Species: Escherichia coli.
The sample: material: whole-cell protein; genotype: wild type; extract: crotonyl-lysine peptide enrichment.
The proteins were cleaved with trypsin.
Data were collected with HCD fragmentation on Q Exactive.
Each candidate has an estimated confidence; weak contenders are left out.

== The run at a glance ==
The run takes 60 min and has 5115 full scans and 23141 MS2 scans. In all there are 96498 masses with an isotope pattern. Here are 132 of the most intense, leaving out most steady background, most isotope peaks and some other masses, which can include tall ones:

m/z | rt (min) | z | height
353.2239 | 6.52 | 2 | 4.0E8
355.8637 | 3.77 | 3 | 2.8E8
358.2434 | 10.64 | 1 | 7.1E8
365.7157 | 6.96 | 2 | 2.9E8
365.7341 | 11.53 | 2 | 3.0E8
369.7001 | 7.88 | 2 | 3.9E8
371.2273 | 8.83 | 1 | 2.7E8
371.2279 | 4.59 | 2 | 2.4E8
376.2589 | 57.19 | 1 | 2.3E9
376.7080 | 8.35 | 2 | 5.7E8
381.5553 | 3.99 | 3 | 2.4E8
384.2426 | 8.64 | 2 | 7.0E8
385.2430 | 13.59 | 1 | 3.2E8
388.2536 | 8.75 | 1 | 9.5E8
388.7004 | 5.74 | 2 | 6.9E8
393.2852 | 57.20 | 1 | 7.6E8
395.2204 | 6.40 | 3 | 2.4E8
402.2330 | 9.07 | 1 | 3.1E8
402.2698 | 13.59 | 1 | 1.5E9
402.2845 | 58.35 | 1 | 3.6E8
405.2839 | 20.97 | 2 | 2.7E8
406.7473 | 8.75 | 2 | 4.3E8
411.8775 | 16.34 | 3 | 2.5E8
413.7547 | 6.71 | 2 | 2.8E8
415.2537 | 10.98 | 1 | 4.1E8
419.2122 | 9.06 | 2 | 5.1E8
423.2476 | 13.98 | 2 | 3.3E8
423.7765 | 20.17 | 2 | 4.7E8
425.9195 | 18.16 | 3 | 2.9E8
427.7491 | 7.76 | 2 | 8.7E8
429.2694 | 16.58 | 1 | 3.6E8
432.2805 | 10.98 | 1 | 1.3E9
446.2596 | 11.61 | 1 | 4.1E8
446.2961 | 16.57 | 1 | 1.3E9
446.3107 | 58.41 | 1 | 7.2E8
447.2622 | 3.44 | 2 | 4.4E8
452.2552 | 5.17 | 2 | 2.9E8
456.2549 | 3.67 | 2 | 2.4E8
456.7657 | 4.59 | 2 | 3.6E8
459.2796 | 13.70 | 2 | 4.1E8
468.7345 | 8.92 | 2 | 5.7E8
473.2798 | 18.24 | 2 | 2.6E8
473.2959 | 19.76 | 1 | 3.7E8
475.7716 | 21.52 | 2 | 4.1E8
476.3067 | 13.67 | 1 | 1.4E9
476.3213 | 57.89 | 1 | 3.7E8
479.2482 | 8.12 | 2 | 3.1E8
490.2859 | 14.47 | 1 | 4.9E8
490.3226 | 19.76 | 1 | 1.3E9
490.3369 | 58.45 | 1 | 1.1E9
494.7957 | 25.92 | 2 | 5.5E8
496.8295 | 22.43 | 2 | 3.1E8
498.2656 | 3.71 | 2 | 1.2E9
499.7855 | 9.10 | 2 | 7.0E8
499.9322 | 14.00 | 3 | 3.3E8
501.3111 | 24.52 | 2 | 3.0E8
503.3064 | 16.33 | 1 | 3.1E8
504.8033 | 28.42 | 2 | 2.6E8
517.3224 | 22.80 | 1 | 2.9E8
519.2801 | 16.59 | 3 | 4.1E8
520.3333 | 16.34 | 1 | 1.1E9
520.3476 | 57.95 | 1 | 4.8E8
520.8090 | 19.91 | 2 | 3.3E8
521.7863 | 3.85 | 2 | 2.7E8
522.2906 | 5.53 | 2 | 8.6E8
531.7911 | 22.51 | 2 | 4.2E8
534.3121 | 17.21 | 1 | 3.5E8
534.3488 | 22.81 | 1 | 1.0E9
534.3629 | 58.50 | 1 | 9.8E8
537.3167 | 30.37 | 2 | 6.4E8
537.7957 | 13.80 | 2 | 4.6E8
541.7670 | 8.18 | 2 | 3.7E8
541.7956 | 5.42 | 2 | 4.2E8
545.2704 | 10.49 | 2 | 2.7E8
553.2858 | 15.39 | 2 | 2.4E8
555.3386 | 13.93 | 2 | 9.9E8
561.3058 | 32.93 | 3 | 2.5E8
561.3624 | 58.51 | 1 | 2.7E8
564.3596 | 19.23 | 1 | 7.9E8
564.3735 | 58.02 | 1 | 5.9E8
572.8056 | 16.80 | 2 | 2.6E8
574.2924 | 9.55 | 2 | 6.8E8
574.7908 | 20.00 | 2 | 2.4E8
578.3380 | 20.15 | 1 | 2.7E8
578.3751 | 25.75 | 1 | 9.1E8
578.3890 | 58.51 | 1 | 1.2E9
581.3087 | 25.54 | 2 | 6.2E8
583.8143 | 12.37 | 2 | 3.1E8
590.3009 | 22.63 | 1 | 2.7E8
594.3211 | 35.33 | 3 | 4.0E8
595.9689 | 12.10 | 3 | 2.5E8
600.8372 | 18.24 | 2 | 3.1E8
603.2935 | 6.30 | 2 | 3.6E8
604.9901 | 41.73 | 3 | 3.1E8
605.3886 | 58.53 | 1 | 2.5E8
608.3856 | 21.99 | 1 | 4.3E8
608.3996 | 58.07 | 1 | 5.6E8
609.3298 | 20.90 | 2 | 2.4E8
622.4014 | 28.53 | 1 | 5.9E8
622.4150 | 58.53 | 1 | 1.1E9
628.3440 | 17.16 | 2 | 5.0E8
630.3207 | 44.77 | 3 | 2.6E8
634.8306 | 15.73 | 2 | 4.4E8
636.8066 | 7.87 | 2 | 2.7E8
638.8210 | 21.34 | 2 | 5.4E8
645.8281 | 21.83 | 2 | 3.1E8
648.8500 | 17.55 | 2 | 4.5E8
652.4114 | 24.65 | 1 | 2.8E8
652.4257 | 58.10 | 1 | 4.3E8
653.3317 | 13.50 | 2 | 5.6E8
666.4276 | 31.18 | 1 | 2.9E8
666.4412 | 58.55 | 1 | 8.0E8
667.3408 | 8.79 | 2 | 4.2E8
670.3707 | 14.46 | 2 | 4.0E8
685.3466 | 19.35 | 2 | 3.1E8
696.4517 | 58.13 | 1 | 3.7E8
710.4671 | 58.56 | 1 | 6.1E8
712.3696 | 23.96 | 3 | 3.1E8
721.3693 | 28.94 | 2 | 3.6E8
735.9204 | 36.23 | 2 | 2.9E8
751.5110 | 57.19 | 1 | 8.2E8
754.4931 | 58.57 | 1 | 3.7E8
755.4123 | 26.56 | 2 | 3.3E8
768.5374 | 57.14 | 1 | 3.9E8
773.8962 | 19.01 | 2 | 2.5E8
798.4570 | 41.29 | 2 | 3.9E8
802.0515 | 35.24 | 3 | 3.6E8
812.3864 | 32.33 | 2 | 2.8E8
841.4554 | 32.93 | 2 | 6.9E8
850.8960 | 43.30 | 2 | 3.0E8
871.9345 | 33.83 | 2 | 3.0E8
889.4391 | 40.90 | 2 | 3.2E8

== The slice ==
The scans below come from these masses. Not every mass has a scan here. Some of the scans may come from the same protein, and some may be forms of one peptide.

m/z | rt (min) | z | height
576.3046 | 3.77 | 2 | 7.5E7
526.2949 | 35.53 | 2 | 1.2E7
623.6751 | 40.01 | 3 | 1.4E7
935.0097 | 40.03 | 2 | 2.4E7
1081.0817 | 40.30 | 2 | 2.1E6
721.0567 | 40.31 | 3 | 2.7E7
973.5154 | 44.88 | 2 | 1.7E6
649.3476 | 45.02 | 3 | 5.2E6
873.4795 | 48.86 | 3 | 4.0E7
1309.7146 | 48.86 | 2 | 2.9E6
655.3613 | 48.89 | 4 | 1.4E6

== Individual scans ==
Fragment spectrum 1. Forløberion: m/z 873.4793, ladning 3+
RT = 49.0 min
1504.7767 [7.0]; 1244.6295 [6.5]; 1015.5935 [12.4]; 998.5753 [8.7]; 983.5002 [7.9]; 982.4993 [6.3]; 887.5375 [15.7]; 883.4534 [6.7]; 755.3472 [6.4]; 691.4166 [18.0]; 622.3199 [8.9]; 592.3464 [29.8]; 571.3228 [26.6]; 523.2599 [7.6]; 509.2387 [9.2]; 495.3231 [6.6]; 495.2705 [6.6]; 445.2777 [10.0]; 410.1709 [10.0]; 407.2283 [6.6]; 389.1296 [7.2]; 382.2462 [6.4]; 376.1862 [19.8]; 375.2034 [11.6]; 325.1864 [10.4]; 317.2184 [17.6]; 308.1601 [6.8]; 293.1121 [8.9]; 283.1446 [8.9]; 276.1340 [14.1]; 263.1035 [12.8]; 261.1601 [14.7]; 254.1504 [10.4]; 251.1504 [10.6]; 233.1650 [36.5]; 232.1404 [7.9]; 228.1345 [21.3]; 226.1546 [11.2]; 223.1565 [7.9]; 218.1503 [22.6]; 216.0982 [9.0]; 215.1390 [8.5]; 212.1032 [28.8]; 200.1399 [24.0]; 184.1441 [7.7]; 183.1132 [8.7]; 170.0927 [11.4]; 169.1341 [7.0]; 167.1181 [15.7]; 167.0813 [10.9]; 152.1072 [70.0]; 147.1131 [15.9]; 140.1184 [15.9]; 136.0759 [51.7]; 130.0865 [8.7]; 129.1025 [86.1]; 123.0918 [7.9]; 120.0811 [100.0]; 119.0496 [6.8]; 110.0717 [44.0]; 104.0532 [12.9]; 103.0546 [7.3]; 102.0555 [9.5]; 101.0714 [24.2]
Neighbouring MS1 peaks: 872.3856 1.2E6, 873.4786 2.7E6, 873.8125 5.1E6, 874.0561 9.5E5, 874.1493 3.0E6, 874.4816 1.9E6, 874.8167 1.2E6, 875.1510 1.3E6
Peak annotations: 147.11 y1 +K, 218.15 y2 +A, 317.22 y3 +V, 445.28 y4 +Q, 592.35 y5 +F, 691.42 y6 +V, 887.54 y7 +K(cr), 1015.59 y8 +Q, 261.16 b2 +IF, 376.19 b3 +D, 523.26 b4 +F, 622.32 b5 +V, 1504.78 b14, 129.10 y1-H2O, 130.09 y1-NH3, 200.14 y2-H2O, 998.58 y8-NH3, 233.17 a2, 254.15 internal PGV, 375.20 internal VFQ, 382.25 internal VKPG, 389.13 internal TGDD, 410.17 internal FDF, 509.24 internal FDFV, 571.32 internal QK(cr)VF, 101.07 immonium Q, 120.08 immonium F
Rank 1: IFDFVKPGVITGDDVQK(cr)VFQVAK
Est. probability: 99%
Also possible: nothing close

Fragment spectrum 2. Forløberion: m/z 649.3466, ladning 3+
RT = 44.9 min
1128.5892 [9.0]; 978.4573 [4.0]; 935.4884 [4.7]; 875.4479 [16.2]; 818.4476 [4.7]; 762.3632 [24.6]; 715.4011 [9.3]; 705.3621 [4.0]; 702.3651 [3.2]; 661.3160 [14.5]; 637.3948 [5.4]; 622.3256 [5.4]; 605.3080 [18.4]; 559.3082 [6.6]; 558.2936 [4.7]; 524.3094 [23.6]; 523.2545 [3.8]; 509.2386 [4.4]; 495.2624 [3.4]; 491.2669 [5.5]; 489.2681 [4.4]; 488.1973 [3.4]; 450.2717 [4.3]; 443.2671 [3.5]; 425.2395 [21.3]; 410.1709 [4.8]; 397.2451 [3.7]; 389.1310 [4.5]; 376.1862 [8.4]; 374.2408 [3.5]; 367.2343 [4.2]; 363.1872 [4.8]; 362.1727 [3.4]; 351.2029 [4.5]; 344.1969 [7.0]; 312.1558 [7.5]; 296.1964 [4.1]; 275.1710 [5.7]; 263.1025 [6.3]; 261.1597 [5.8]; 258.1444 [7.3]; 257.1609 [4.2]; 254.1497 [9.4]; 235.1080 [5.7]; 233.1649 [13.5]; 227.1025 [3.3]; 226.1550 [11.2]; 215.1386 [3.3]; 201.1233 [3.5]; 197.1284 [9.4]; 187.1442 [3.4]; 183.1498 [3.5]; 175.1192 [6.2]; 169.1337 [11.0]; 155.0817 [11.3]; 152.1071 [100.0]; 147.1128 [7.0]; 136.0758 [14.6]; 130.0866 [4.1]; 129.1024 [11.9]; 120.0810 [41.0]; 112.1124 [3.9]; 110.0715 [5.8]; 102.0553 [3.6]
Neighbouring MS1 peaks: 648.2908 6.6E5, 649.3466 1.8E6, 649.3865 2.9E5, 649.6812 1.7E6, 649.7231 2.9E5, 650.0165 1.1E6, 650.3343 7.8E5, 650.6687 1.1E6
Compared with scan 1, this peptide measures about 672.40 Da lighter. Recurring here: scan 1's b2, b3, b4, b5 and y1.
Peak annotations: 147.11 y1 +K, 275.17 y2 +Q, 374.24 y3 +V, 489.27 y4 +D, 661.32 y6 +GD, 762.36 y7 +T, 875.45 y8 +I, 1128.59 y11 +PGV, 261.16 b2 +IF, 376.19 b3 +D, 523.25 b4 +F, 622.33 b5 +V, 818.45 b6 +K(cr), 129.10 y1-H2O, 130.09 y1-NH3, 257.16 y2-H2O, 258.14 y2-NH3, 233.16 a2, 495.26 a4, 254.15 internal PGV, 351.20 internal K(cr)PG, 362.17 internal DFV, 367.23 internal PGVI, 389.13 internal TGDD, 410.17 internal FDF, 443.27 internal FVK(cr), 450.27 internal VK(cr)PG, 509.24 internal FDFV, 558.29 internal DFVK(cr), 120.08 immonium F
Rank 1: IFDFVK(cr)PGVITGDDVQK
Est. probability: 99%
Also possible: nothing close

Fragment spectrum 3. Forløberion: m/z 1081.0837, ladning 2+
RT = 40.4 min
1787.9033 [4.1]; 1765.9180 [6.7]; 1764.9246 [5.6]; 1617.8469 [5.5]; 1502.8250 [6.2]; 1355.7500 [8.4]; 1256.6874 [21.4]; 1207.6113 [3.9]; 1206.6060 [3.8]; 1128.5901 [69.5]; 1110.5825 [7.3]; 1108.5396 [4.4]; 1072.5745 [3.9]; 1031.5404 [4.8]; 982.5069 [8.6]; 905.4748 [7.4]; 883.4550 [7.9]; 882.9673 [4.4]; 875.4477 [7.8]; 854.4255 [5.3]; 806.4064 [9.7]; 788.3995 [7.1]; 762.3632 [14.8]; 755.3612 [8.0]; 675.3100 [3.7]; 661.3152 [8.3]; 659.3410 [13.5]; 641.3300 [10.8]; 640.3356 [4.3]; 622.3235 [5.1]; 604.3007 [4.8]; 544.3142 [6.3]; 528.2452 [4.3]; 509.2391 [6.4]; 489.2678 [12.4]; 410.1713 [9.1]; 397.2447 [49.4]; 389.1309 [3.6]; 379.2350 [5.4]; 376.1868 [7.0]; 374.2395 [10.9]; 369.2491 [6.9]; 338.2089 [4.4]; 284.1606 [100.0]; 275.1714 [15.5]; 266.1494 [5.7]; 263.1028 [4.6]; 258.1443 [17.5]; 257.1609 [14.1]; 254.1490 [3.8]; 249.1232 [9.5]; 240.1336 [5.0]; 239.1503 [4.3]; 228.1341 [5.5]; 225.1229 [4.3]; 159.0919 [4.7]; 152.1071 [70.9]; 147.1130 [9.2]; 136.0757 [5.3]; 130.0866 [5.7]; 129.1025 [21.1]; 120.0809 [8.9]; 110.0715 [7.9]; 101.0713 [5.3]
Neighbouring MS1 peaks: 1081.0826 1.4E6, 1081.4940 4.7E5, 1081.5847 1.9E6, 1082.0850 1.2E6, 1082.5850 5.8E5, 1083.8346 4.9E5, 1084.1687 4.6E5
Compared with scan 2, this peptide measures about 215.13 Da heavier. Recurring here: scan 2's y1, y2, y3, y4, y6, y7, y8 and y11.
Peak annotations: 147.11 y1 +K, 275.17 y2 +Q, 374.24 y3 +V, 489.27 y4 +D, 604.30 y5 +D, 661.32 y6 +G, 762.36 y7 +T, 875.45 y8 +I, 1031.54 y10 +GV, 1128.59 y11 +P, 1256.69 y12 +K, 1355.75 y13 +V, 1502.83 y14 +F, 1617.85 y15 +D, 1764.92 y16 +F, 882.97 y16^2, 284.16 b2 +SK(cr), 397.24 b3 +I, 544.31 b4 +F, 659.34 b5 +D, 806.41 b6 +F, 905.47 b7 +V, 129.10 y1-H2O, 130.09 y1-NH3, 257.16 y2-H2O, 258.14 y2-NH3, 1110.58 y11-H2O, 266.15 b2-H2O, 379.24 b3-H2O, 641.33 b5-H2O, 788.40 b6-H2O, 369.25 a3, 1072.57 precursor-NH3^2, 228.13 internal VQ, 254.15 internal PGV, 263.10 internal FD, 376.19 internal IFD, 389.13 internal TGDD, 410.17 internal FDF, 509.24 internal FDFV, 101.07 immonium Q, 120.08 immonium F, 1765.92 y16 13C
Rank 1: SK(cr)IFDFVKPGVITGDDVQK
Est. probability: 99%
Also possible: nothing close

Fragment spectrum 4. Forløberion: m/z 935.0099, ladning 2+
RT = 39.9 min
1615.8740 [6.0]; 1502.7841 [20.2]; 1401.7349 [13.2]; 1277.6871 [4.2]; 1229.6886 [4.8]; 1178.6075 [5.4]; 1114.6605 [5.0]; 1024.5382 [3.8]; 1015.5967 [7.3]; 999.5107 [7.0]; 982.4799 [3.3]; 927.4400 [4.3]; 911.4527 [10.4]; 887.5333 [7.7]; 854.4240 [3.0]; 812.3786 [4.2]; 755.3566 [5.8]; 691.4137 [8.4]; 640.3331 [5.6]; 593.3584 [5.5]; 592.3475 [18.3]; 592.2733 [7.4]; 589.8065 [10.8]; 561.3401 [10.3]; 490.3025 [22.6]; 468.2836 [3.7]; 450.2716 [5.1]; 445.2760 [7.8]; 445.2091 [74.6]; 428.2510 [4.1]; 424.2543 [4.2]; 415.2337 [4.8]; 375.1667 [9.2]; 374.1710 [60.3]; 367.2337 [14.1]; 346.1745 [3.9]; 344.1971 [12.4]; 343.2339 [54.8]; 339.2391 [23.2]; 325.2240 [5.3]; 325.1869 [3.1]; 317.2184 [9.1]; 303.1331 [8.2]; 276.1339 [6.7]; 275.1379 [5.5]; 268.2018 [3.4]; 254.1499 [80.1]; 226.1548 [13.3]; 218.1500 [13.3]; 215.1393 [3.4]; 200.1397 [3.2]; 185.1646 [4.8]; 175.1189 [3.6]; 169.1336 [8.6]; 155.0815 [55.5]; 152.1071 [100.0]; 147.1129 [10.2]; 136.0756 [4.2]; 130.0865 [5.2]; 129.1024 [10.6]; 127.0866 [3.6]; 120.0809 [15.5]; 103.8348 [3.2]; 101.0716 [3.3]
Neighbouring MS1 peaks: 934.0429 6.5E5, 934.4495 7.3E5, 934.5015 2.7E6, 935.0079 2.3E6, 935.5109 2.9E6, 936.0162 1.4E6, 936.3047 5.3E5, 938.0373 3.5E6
Compared with scan 1, the neutral mass is about 749.41 Da lighter. The peaks in common include scan 1's y1, y2, y3, y4, y5, y6, y7 and y8. Moved by the same mass: that scan's b14 to 755.36 (b8 here).
Peak annotations: 147.11 y1 +K, 218.15 y2 +A, 317.22 y3 +V, 445.28 y4 +Q, 592.35 y5 +F, 691.41 y6 +V, 887.53 y7 +K(cr), 1015.60 y8 +Q, 1114.66 y9 +V, 1229.69 y10 +D, 1401.73 y12 +GD, 1502.78 y13 +T, 1615.87 y14 +I, 155.08 b2 +PG, 254.15 b3 +V, 367.23 b4 +I, 468.28 b5 +T, 640.33 b7 +GD, 755.36 b8 +D, 854.42 b9 +V, 982.48 b10 +Q, 1178.61 b11 +K(cr), 589.81 b11^2, 129.10 y1-H2O, 130.09 y1-NH3, 200.14 y2-H2O, 428.25 y4-NH3, 450.27 b5-H2O, 127.09 a2, 226.15 a3, 339.24 a4, 215.14 internal IT, 276.13 internal FQ, 325.19 internal QK(cr), 424.25 internal VQK(cr), 101.07 immonium Q, 120.08 immonium F
Rank 1: PGVITGDDVQK(cr)VFQVAK
Est. probability: 90%
Also possible: nothing close

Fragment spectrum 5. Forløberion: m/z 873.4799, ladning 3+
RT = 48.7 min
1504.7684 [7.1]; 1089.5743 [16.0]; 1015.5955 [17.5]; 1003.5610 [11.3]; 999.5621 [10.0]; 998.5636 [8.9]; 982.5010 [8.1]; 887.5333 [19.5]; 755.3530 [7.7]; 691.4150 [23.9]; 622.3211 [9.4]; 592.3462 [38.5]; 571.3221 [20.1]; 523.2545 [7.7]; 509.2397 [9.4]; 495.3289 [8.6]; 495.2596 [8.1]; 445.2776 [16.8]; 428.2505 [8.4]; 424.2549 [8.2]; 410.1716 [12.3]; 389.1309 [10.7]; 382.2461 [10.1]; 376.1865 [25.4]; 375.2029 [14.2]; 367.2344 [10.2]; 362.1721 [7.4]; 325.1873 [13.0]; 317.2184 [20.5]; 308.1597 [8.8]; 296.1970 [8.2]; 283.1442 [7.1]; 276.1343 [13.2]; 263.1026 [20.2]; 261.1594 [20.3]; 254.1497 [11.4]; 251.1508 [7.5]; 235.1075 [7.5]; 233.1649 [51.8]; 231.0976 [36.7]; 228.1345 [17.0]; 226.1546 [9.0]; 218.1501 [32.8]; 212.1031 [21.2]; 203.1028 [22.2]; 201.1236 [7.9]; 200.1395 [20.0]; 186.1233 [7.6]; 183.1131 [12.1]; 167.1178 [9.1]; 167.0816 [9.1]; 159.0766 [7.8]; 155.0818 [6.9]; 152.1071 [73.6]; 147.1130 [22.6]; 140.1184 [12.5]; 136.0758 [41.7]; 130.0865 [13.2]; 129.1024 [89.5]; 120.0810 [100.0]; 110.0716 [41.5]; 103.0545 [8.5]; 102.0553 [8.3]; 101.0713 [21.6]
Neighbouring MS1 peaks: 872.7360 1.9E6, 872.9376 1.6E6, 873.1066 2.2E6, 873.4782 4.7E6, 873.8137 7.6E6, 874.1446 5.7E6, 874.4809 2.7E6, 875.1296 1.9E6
The same precursor as scan 1 and at about the same time. The peaks in common include that scan's y1, y2, y3, y4, y5, y6, y7 and y8.
Peak annotations: 147.11 y1 +K, 218.15 y2 +A, 317.22 y3 +V, 445.28 y4 +Q, 592.35 y5 +F, 691.42 y6 +V, 887.53 y7 +K(cr), 1015.60 y8 +Q, 261.16 b2 +IF, 376.19 b3 +D, 523.25 b4 +F, 622.32 b5 +V, 1003.56 b9, 1504.77 b14, 129.10 y1-H2O, 130.09 y1-NH3, 200.14 y2-H2O, 201.12 y2-NH3, 428.25 y4-NH3, 998.56 y8-NH3, 233.16 a2, 495.26 a4, 254.15 internal PGV, 362.17 internal DFV, 367.23 internal PGVI, 375.20 internal VFQ, 382.25 internal VKPG, 389.13 internal TGDD, 410.17 internal FDF, 424.25 internal VQK(cr), 509.24 internal FDFV, 571.32 internal QK(cr)VF, 101.07 immonium Q, 120.08 immonium F, 999.56 y8-NH3 13C
Rank 1: IFDFVKPGVITGDDVQK(cr)VFQVAK
Est. probability: 99%
Also possible: nothing close

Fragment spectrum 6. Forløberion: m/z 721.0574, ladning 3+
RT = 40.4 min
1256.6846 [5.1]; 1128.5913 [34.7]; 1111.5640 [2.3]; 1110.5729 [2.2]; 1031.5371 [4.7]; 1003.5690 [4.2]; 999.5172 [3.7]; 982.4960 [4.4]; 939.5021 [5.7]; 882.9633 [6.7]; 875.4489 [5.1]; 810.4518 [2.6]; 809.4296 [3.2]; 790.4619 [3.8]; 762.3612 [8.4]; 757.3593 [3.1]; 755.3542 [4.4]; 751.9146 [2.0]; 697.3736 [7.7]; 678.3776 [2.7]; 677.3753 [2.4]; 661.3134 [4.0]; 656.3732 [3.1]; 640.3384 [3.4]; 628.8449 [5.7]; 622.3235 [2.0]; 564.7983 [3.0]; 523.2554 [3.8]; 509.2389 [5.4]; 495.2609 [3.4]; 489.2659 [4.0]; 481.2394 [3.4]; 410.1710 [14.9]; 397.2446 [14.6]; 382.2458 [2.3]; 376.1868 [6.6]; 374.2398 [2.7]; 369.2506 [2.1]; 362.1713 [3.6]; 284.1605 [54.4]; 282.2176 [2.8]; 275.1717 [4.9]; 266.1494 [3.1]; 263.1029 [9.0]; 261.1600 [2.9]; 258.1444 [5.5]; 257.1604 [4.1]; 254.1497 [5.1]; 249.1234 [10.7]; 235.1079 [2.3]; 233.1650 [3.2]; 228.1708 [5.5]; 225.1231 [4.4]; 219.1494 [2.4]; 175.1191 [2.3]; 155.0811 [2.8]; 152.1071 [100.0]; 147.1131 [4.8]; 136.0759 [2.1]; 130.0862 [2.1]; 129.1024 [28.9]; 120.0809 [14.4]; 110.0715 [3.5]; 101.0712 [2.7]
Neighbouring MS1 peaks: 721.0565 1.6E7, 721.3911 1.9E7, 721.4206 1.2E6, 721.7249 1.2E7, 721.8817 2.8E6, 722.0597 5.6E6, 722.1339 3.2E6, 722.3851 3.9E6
The same neutral mass as scan 3, at another charge and at about the same time. The peaks in common include that scan's y4, y6, y7, y8, y10, y11, y12 and y16^2.
Peak annotations: 147.11 y1 +K, 275.17 y2 +Q, 374.24 y3 +V, 489.27 y4 +D, 661.31 y6 +GD, 762.36 y7 +T, 875.45 y8 +I, 1031.54 y10 +GV, 1128.59 y11 +P, 564.80 y11^2, 1256.68 y12 +K, 628.84 y12^2, 678.38 y13^2 +V, 751.91 y14^2 +F, 809.43 y15^2 +D, 882.96 y16^2 +F, 939.50 y17^2 +I, 284.16 b2 +SK(cr), 397.24 b3 +I, 129.10 y1-H2O, 130.09 y1-NH3, 257.16 y2-H2O, 258.14 y2-NH3, 1110.57 y11-H2O, 1111.56 y11-NH3, 266.15 b2-H2O, 999.52 b18-NH3^2, 369.25 a3, 155.08 internal PG, 228.17 internal VK, 233.17 internal IF-CO, 235.11 internal FD-CO, 254.15 internal PGV, 261.16 internal IF, 263.10 internal FD, 362.17 internal DFV, 376.19 internal IFD, 382.25 internal VKPG, 410.17 internal FDF, 509.24 internal FDFV, 523.26 internal IFDF, 101.07 immonium Q, 120.08 immonium F
Rank 1: SK(cr)IFDFVKPGVITGDDVQK
Est. probability: 99%
Also possible: nothing close

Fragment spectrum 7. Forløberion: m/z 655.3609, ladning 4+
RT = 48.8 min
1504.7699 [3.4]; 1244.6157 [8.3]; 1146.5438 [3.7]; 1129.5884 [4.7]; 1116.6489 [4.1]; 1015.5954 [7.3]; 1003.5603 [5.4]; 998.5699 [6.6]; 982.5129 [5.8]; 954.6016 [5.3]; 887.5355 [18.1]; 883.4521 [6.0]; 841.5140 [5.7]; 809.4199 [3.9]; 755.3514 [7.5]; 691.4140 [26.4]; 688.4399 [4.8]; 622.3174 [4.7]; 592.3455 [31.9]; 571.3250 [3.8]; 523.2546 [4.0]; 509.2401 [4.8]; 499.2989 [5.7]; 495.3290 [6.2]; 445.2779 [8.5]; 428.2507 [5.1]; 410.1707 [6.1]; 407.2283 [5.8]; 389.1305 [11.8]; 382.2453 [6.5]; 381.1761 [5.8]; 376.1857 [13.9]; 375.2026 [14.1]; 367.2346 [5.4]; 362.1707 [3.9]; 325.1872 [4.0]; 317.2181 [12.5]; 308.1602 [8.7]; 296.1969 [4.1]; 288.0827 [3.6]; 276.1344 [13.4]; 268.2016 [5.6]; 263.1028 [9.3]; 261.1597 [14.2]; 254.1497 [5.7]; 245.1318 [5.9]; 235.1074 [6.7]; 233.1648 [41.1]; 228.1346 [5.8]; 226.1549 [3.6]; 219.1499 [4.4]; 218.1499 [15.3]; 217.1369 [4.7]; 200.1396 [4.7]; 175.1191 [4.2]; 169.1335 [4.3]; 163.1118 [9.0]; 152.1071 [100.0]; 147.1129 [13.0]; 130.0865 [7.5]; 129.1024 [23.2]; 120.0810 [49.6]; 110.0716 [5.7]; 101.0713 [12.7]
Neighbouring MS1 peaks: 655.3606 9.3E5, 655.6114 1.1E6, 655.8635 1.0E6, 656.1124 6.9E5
The same neutral mass as scan 1, at another charge and at about the same time. The peaks in common include that scan's y1, y2, y3, y4, y5, y6, y7 and y8.
Peak annotations: 147.11 y1 +K, 218.15 y2 +A, 317.22 y3 +V, 445.28 y4 +Q, 592.35 y5 +F, 691.41 y6 +V, 887.54 y7 +K(cr), 1015.60 y8 +Q, 261.16 b2 +IF, 376.19 b3 +D, 523.25 b4 +F, 622.32 b5 +V, 1003.56 b9, 1116.65 b10 +I, 1504.77 b14, 129.10 y1-H2O, 130.09 y1-NH3, 200.14 y2-H2O, 428.25 y4-NH3, 998.57 y8-NH3, 233.16 a2, 226.15 internal KP, 228.13 internal VQ, 235.11 internal FD-CO, 254.15 internal PGV, 263.10 internal FD, 268.20 internal K(cr)V-CO, 276.13 internal FQ, 288.08 internal GDD, 296.20 internal K(cr)V, 325.19 internal QK(cr), 362.17 internal DFV, 367.23 internal PGVI, 375.20 internal VFQ, 382.25 internal VKPG, 389.13 internal TGDD, 410.17 internal FDF, 509.24 internal FDFV, 571.33 internal QK(cr)VF, 101.07 immonium Q, 120.08 immonium F
Rank 1: IFDFVKPGVITGDDVQK(cr)VFQVAK
Est. probability: 99%
Also possible: nothing close

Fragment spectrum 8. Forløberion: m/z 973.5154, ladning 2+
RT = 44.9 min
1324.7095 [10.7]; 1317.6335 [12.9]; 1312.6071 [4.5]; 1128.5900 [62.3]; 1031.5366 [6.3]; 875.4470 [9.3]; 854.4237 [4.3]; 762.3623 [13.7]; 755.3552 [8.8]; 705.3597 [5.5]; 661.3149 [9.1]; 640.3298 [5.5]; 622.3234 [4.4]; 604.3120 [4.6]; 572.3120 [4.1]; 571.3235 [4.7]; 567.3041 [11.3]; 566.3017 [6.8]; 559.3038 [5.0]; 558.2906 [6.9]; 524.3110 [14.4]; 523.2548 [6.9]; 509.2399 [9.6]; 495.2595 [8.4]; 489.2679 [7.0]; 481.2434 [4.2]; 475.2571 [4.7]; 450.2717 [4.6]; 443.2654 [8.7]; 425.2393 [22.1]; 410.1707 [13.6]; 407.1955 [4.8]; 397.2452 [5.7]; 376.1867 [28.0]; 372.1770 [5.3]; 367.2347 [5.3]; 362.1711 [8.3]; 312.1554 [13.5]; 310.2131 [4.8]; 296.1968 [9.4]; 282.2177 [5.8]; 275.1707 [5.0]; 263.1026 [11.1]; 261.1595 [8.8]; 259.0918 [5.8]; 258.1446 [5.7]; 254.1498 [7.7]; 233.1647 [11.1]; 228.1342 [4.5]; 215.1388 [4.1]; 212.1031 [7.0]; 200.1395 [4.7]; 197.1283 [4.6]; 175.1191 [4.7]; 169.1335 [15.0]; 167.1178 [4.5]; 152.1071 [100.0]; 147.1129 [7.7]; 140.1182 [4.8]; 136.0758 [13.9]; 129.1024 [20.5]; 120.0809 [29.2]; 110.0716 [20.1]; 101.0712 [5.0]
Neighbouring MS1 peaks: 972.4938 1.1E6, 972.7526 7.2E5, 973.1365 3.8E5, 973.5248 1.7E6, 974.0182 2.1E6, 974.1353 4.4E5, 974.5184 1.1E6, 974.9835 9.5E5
The same neutral mass as scan 2, in a different charge state and at about the same time. The peaks in common include scan 2's b5, y1, y2, y4, y6, y7, y8 and y11.
Peak annotations: 147.11 y1 +K, 275.17 y2 +Q, 489.27 y4 +DV, 661.31 y6 +GD, 762.36 y7 +T, 875.45 y8 +I, 1031.54 y10 +GV, 1128.59 y11 +P, 1324.71 y12 +K(cr), 261.16 b2 +IF, 376.19 b3 +D, 523.25 b4 +F, 622.32 b5 +V, 129.10 y1-H2O, 258.14 y2-NH3, 604.31 b5-H2O, 233.16 a2, 495.26 a4, 254.15 internal PGV, 362.17 internal DFV, 367.23 internal PGVI, 410.17 internal FDF, 443.27 internal FVK(cr), 450.27 internal VK(cr)PG, 509.24 internal FDFV, 558.29 internal DFVK(cr), 101.07 immonium Q, 120.08 immonium F
Rank 1: IFDFVK(cr)PGVITGDDVQK
Est. probability: 99%
Also possible: nothing close

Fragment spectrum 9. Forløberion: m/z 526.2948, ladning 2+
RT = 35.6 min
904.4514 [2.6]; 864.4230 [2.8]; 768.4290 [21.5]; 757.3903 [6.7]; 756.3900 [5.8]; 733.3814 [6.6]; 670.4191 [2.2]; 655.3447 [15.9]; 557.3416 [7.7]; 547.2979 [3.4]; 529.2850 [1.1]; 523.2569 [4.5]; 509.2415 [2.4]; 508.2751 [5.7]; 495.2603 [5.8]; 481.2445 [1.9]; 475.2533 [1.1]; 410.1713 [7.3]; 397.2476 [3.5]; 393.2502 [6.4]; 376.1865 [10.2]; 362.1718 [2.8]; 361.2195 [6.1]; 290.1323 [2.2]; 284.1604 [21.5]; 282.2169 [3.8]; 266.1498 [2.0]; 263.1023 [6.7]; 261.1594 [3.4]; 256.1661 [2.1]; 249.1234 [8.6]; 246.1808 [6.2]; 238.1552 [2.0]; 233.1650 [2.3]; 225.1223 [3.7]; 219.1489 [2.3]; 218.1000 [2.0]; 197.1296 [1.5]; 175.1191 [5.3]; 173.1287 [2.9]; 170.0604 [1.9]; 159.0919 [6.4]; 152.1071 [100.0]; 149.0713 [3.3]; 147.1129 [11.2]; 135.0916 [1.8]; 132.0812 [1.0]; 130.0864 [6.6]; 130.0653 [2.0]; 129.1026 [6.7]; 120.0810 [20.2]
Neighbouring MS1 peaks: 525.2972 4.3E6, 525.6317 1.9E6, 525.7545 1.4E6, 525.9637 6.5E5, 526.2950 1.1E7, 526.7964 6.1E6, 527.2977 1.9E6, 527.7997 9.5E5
Against scan 6, the neutral mass is about 1109.58 Da lighter. Recurring here: scan 6's b2, b3 and y1.
Peak annotations: 147.11 y1 +K, 246.18 y2 +V, 393.25 y3 +F, 508.28 y4 +D, 655.34 y5 +F, 768.43 y6 +I, 284.16 b2 +SK(cr), 397.25 b3 +I, 129.10 y1-H2O, 130.09 y1-NH3, 266.15 b2-H2O, 256.17 a2, 362.17 internal DFV, 376.19 internal IFD, 410.17 internal FDF, 509.24 internal FDFV, 523.26 internal IFDF, 120.08 immonium F
Rank 1: SK(cr)IFDFVK
Est. probability: 90%
Also possible: nothing close

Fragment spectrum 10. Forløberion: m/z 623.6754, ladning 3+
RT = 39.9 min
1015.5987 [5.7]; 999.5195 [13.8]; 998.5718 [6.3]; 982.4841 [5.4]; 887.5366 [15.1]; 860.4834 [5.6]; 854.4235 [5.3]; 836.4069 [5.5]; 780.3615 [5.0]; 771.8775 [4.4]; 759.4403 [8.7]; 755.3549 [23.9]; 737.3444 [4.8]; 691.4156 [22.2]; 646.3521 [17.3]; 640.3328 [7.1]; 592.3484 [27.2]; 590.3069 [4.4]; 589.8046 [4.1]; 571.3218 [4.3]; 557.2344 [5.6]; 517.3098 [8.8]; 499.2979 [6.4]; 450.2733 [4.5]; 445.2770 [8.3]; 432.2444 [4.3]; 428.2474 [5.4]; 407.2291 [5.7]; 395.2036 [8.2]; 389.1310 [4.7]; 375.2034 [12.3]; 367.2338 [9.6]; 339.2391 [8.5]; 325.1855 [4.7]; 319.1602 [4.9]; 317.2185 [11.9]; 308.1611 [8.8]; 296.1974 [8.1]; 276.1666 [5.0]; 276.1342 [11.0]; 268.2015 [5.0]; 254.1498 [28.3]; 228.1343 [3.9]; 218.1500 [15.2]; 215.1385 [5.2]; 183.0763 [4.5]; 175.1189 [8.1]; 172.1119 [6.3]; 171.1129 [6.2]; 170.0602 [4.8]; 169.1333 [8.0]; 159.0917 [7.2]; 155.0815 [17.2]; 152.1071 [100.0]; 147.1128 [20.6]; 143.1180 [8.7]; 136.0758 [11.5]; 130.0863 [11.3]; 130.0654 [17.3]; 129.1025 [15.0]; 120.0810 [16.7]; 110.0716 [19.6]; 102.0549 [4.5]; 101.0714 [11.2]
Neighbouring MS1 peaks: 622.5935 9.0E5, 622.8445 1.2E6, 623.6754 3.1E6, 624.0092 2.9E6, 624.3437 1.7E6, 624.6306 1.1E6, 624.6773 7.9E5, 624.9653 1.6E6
Same neutral mass as scan 4, at another charge and at about the same time. Shared peaks include that scan's y1, y2, y3, y4, y5, y6, y7 and y8.
Peak annotations: 147.11 y1 +K, 218.15 y2 +A, 317.22 y3 +V, 445.28 y4 +Q, 592.35 y5 +F, 691.42 y6 +V, 887.54 y7 +K(cr), 1015.60 y8 +Q, 155.08 b2 +PG, 254.15 b3 +V, 367.23 b4 +I, 640.33 b7 +TGD, 755.35 b8 +D, 854.42 b9 +V, 982.48 b10 +Q, 589.80 b11^2 +K(cr), 129.10 y1-H2O, 130.09 y1-NH3, 428.25 y4-NH3, 998.57 y8-NH3, 450.27 b5-H2O, 737.34 b8-H2O, 836.41 b9-H2O, 339.24 a4, 143.12 internal VA-CO, 171.11 internal VA, 215.14 internal IT, 228.13 internal VQ, 268.20 internal K(cr)V-CO, 276.13 internal FQ, 296.20 internal K(cr)V, 325.19 internal QK(cr), 375.20 internal VFQ, 389.13 internal TGDD, 571.32 internal QK(cr)VF, 101.07 immonium Q, 120.08 immonium F, 590.31 b11^2 13C
Rank 1: PGVITGDDVQK(cr)VFQVAK
Est. probability: 90%
Also possible: nothing close

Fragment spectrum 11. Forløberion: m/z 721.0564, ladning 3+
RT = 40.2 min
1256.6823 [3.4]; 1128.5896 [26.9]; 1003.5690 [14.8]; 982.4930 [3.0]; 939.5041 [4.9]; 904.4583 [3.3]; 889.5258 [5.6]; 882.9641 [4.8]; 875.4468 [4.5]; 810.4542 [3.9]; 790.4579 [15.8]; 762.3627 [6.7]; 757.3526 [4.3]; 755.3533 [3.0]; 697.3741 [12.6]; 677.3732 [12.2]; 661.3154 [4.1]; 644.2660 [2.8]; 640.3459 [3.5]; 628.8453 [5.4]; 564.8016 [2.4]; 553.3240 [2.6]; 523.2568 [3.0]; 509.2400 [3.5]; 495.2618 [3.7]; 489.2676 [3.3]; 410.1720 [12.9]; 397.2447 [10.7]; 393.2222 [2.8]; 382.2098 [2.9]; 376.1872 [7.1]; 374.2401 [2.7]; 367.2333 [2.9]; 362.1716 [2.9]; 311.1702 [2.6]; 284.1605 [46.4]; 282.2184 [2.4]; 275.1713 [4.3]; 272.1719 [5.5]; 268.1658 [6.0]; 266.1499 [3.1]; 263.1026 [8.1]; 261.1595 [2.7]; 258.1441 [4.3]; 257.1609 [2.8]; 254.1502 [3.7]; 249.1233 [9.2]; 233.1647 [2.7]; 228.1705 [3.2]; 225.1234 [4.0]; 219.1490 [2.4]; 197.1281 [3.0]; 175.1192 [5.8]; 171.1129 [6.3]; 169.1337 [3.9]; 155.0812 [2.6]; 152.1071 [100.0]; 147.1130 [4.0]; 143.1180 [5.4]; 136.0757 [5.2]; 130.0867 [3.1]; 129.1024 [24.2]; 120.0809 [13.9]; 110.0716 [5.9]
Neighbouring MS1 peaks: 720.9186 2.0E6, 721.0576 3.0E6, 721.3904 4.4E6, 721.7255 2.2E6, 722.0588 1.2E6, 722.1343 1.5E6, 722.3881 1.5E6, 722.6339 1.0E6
The same precursor as scan 6 and at about the same time. Shared peaks include scan 6's y7, y8, y11, y11^2, y12, y12^2, y16^2 and y17^2.
Peak annotations: 147.11 y1 +K, 275.17 y2 +Q, 374.24 y3 +V, 489.27 y4 +D, 661.32 y6 +GD, 762.36 y7 +T, 875.45 y8 +I, 1128.59 y11 +PGV, 564.80 y11^2, 1256.68 y12 +K, 628.85 y12^2, 882.96 y16^2, 939.50 y17^2 +I, 284.16 b2 +SK(cr), 397.24 b3 +I, 129.10 y1-H2O, 130.09 y1-NH3, 257.16 y2-H2O, 258.14 y2-NH3, 266.15 b2-H2O, 254.15 internal PGV, 362.17 internal DFV, 367.23 internal PGVI, 376.19 internal IFD, 410.17 internal FDF, 509.24 internal FDFV, 523.26 internal IFDF, 120.08 immonium F
Rank 1: SK(cr)IFDFVKPGVITGDDVQK
Est. probability: 99%
Also possible: nothing close

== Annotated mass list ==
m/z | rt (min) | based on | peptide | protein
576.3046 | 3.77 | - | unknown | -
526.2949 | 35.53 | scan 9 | SK(cr)IFDFVK | fbaA
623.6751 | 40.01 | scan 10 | PGVITGDDVQK(cr)VFQVAK | fbaA
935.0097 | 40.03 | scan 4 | PGVITGDDVQK(cr)VFQVAK | fbaA
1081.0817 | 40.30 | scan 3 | SK(cr)IFDFVKPGVITGDDVQK | fbaA
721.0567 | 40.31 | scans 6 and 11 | SK(cr)IFDFVKPGVITGDDVQK | fbaA
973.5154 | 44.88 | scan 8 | IFDFVK(cr)PGVITGDDVQK | fbaA
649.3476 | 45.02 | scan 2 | IFDFVK(cr)PGVITGDDVQK | fbaA
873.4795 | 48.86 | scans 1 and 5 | IFDFVKPGVITGDDVQK(cr)VFQVAK | fbaA
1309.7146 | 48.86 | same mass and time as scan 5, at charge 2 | IFDFVKPGVITGDDVQK(cr)VFQVAK | fbaA
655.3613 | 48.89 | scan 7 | IFDFVKPGVITGDDVQK(cr)VFQVAK | fbaA

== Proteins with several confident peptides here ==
- Scans 1, 2, 3, 4, 5, 6, 7, 8, 9, 10 and 11: 5 peptides of Fructose-bisphosphate aldolase class 2 (fbaA, P0AB72). These scans cover residues 2-26 of its 359 residues.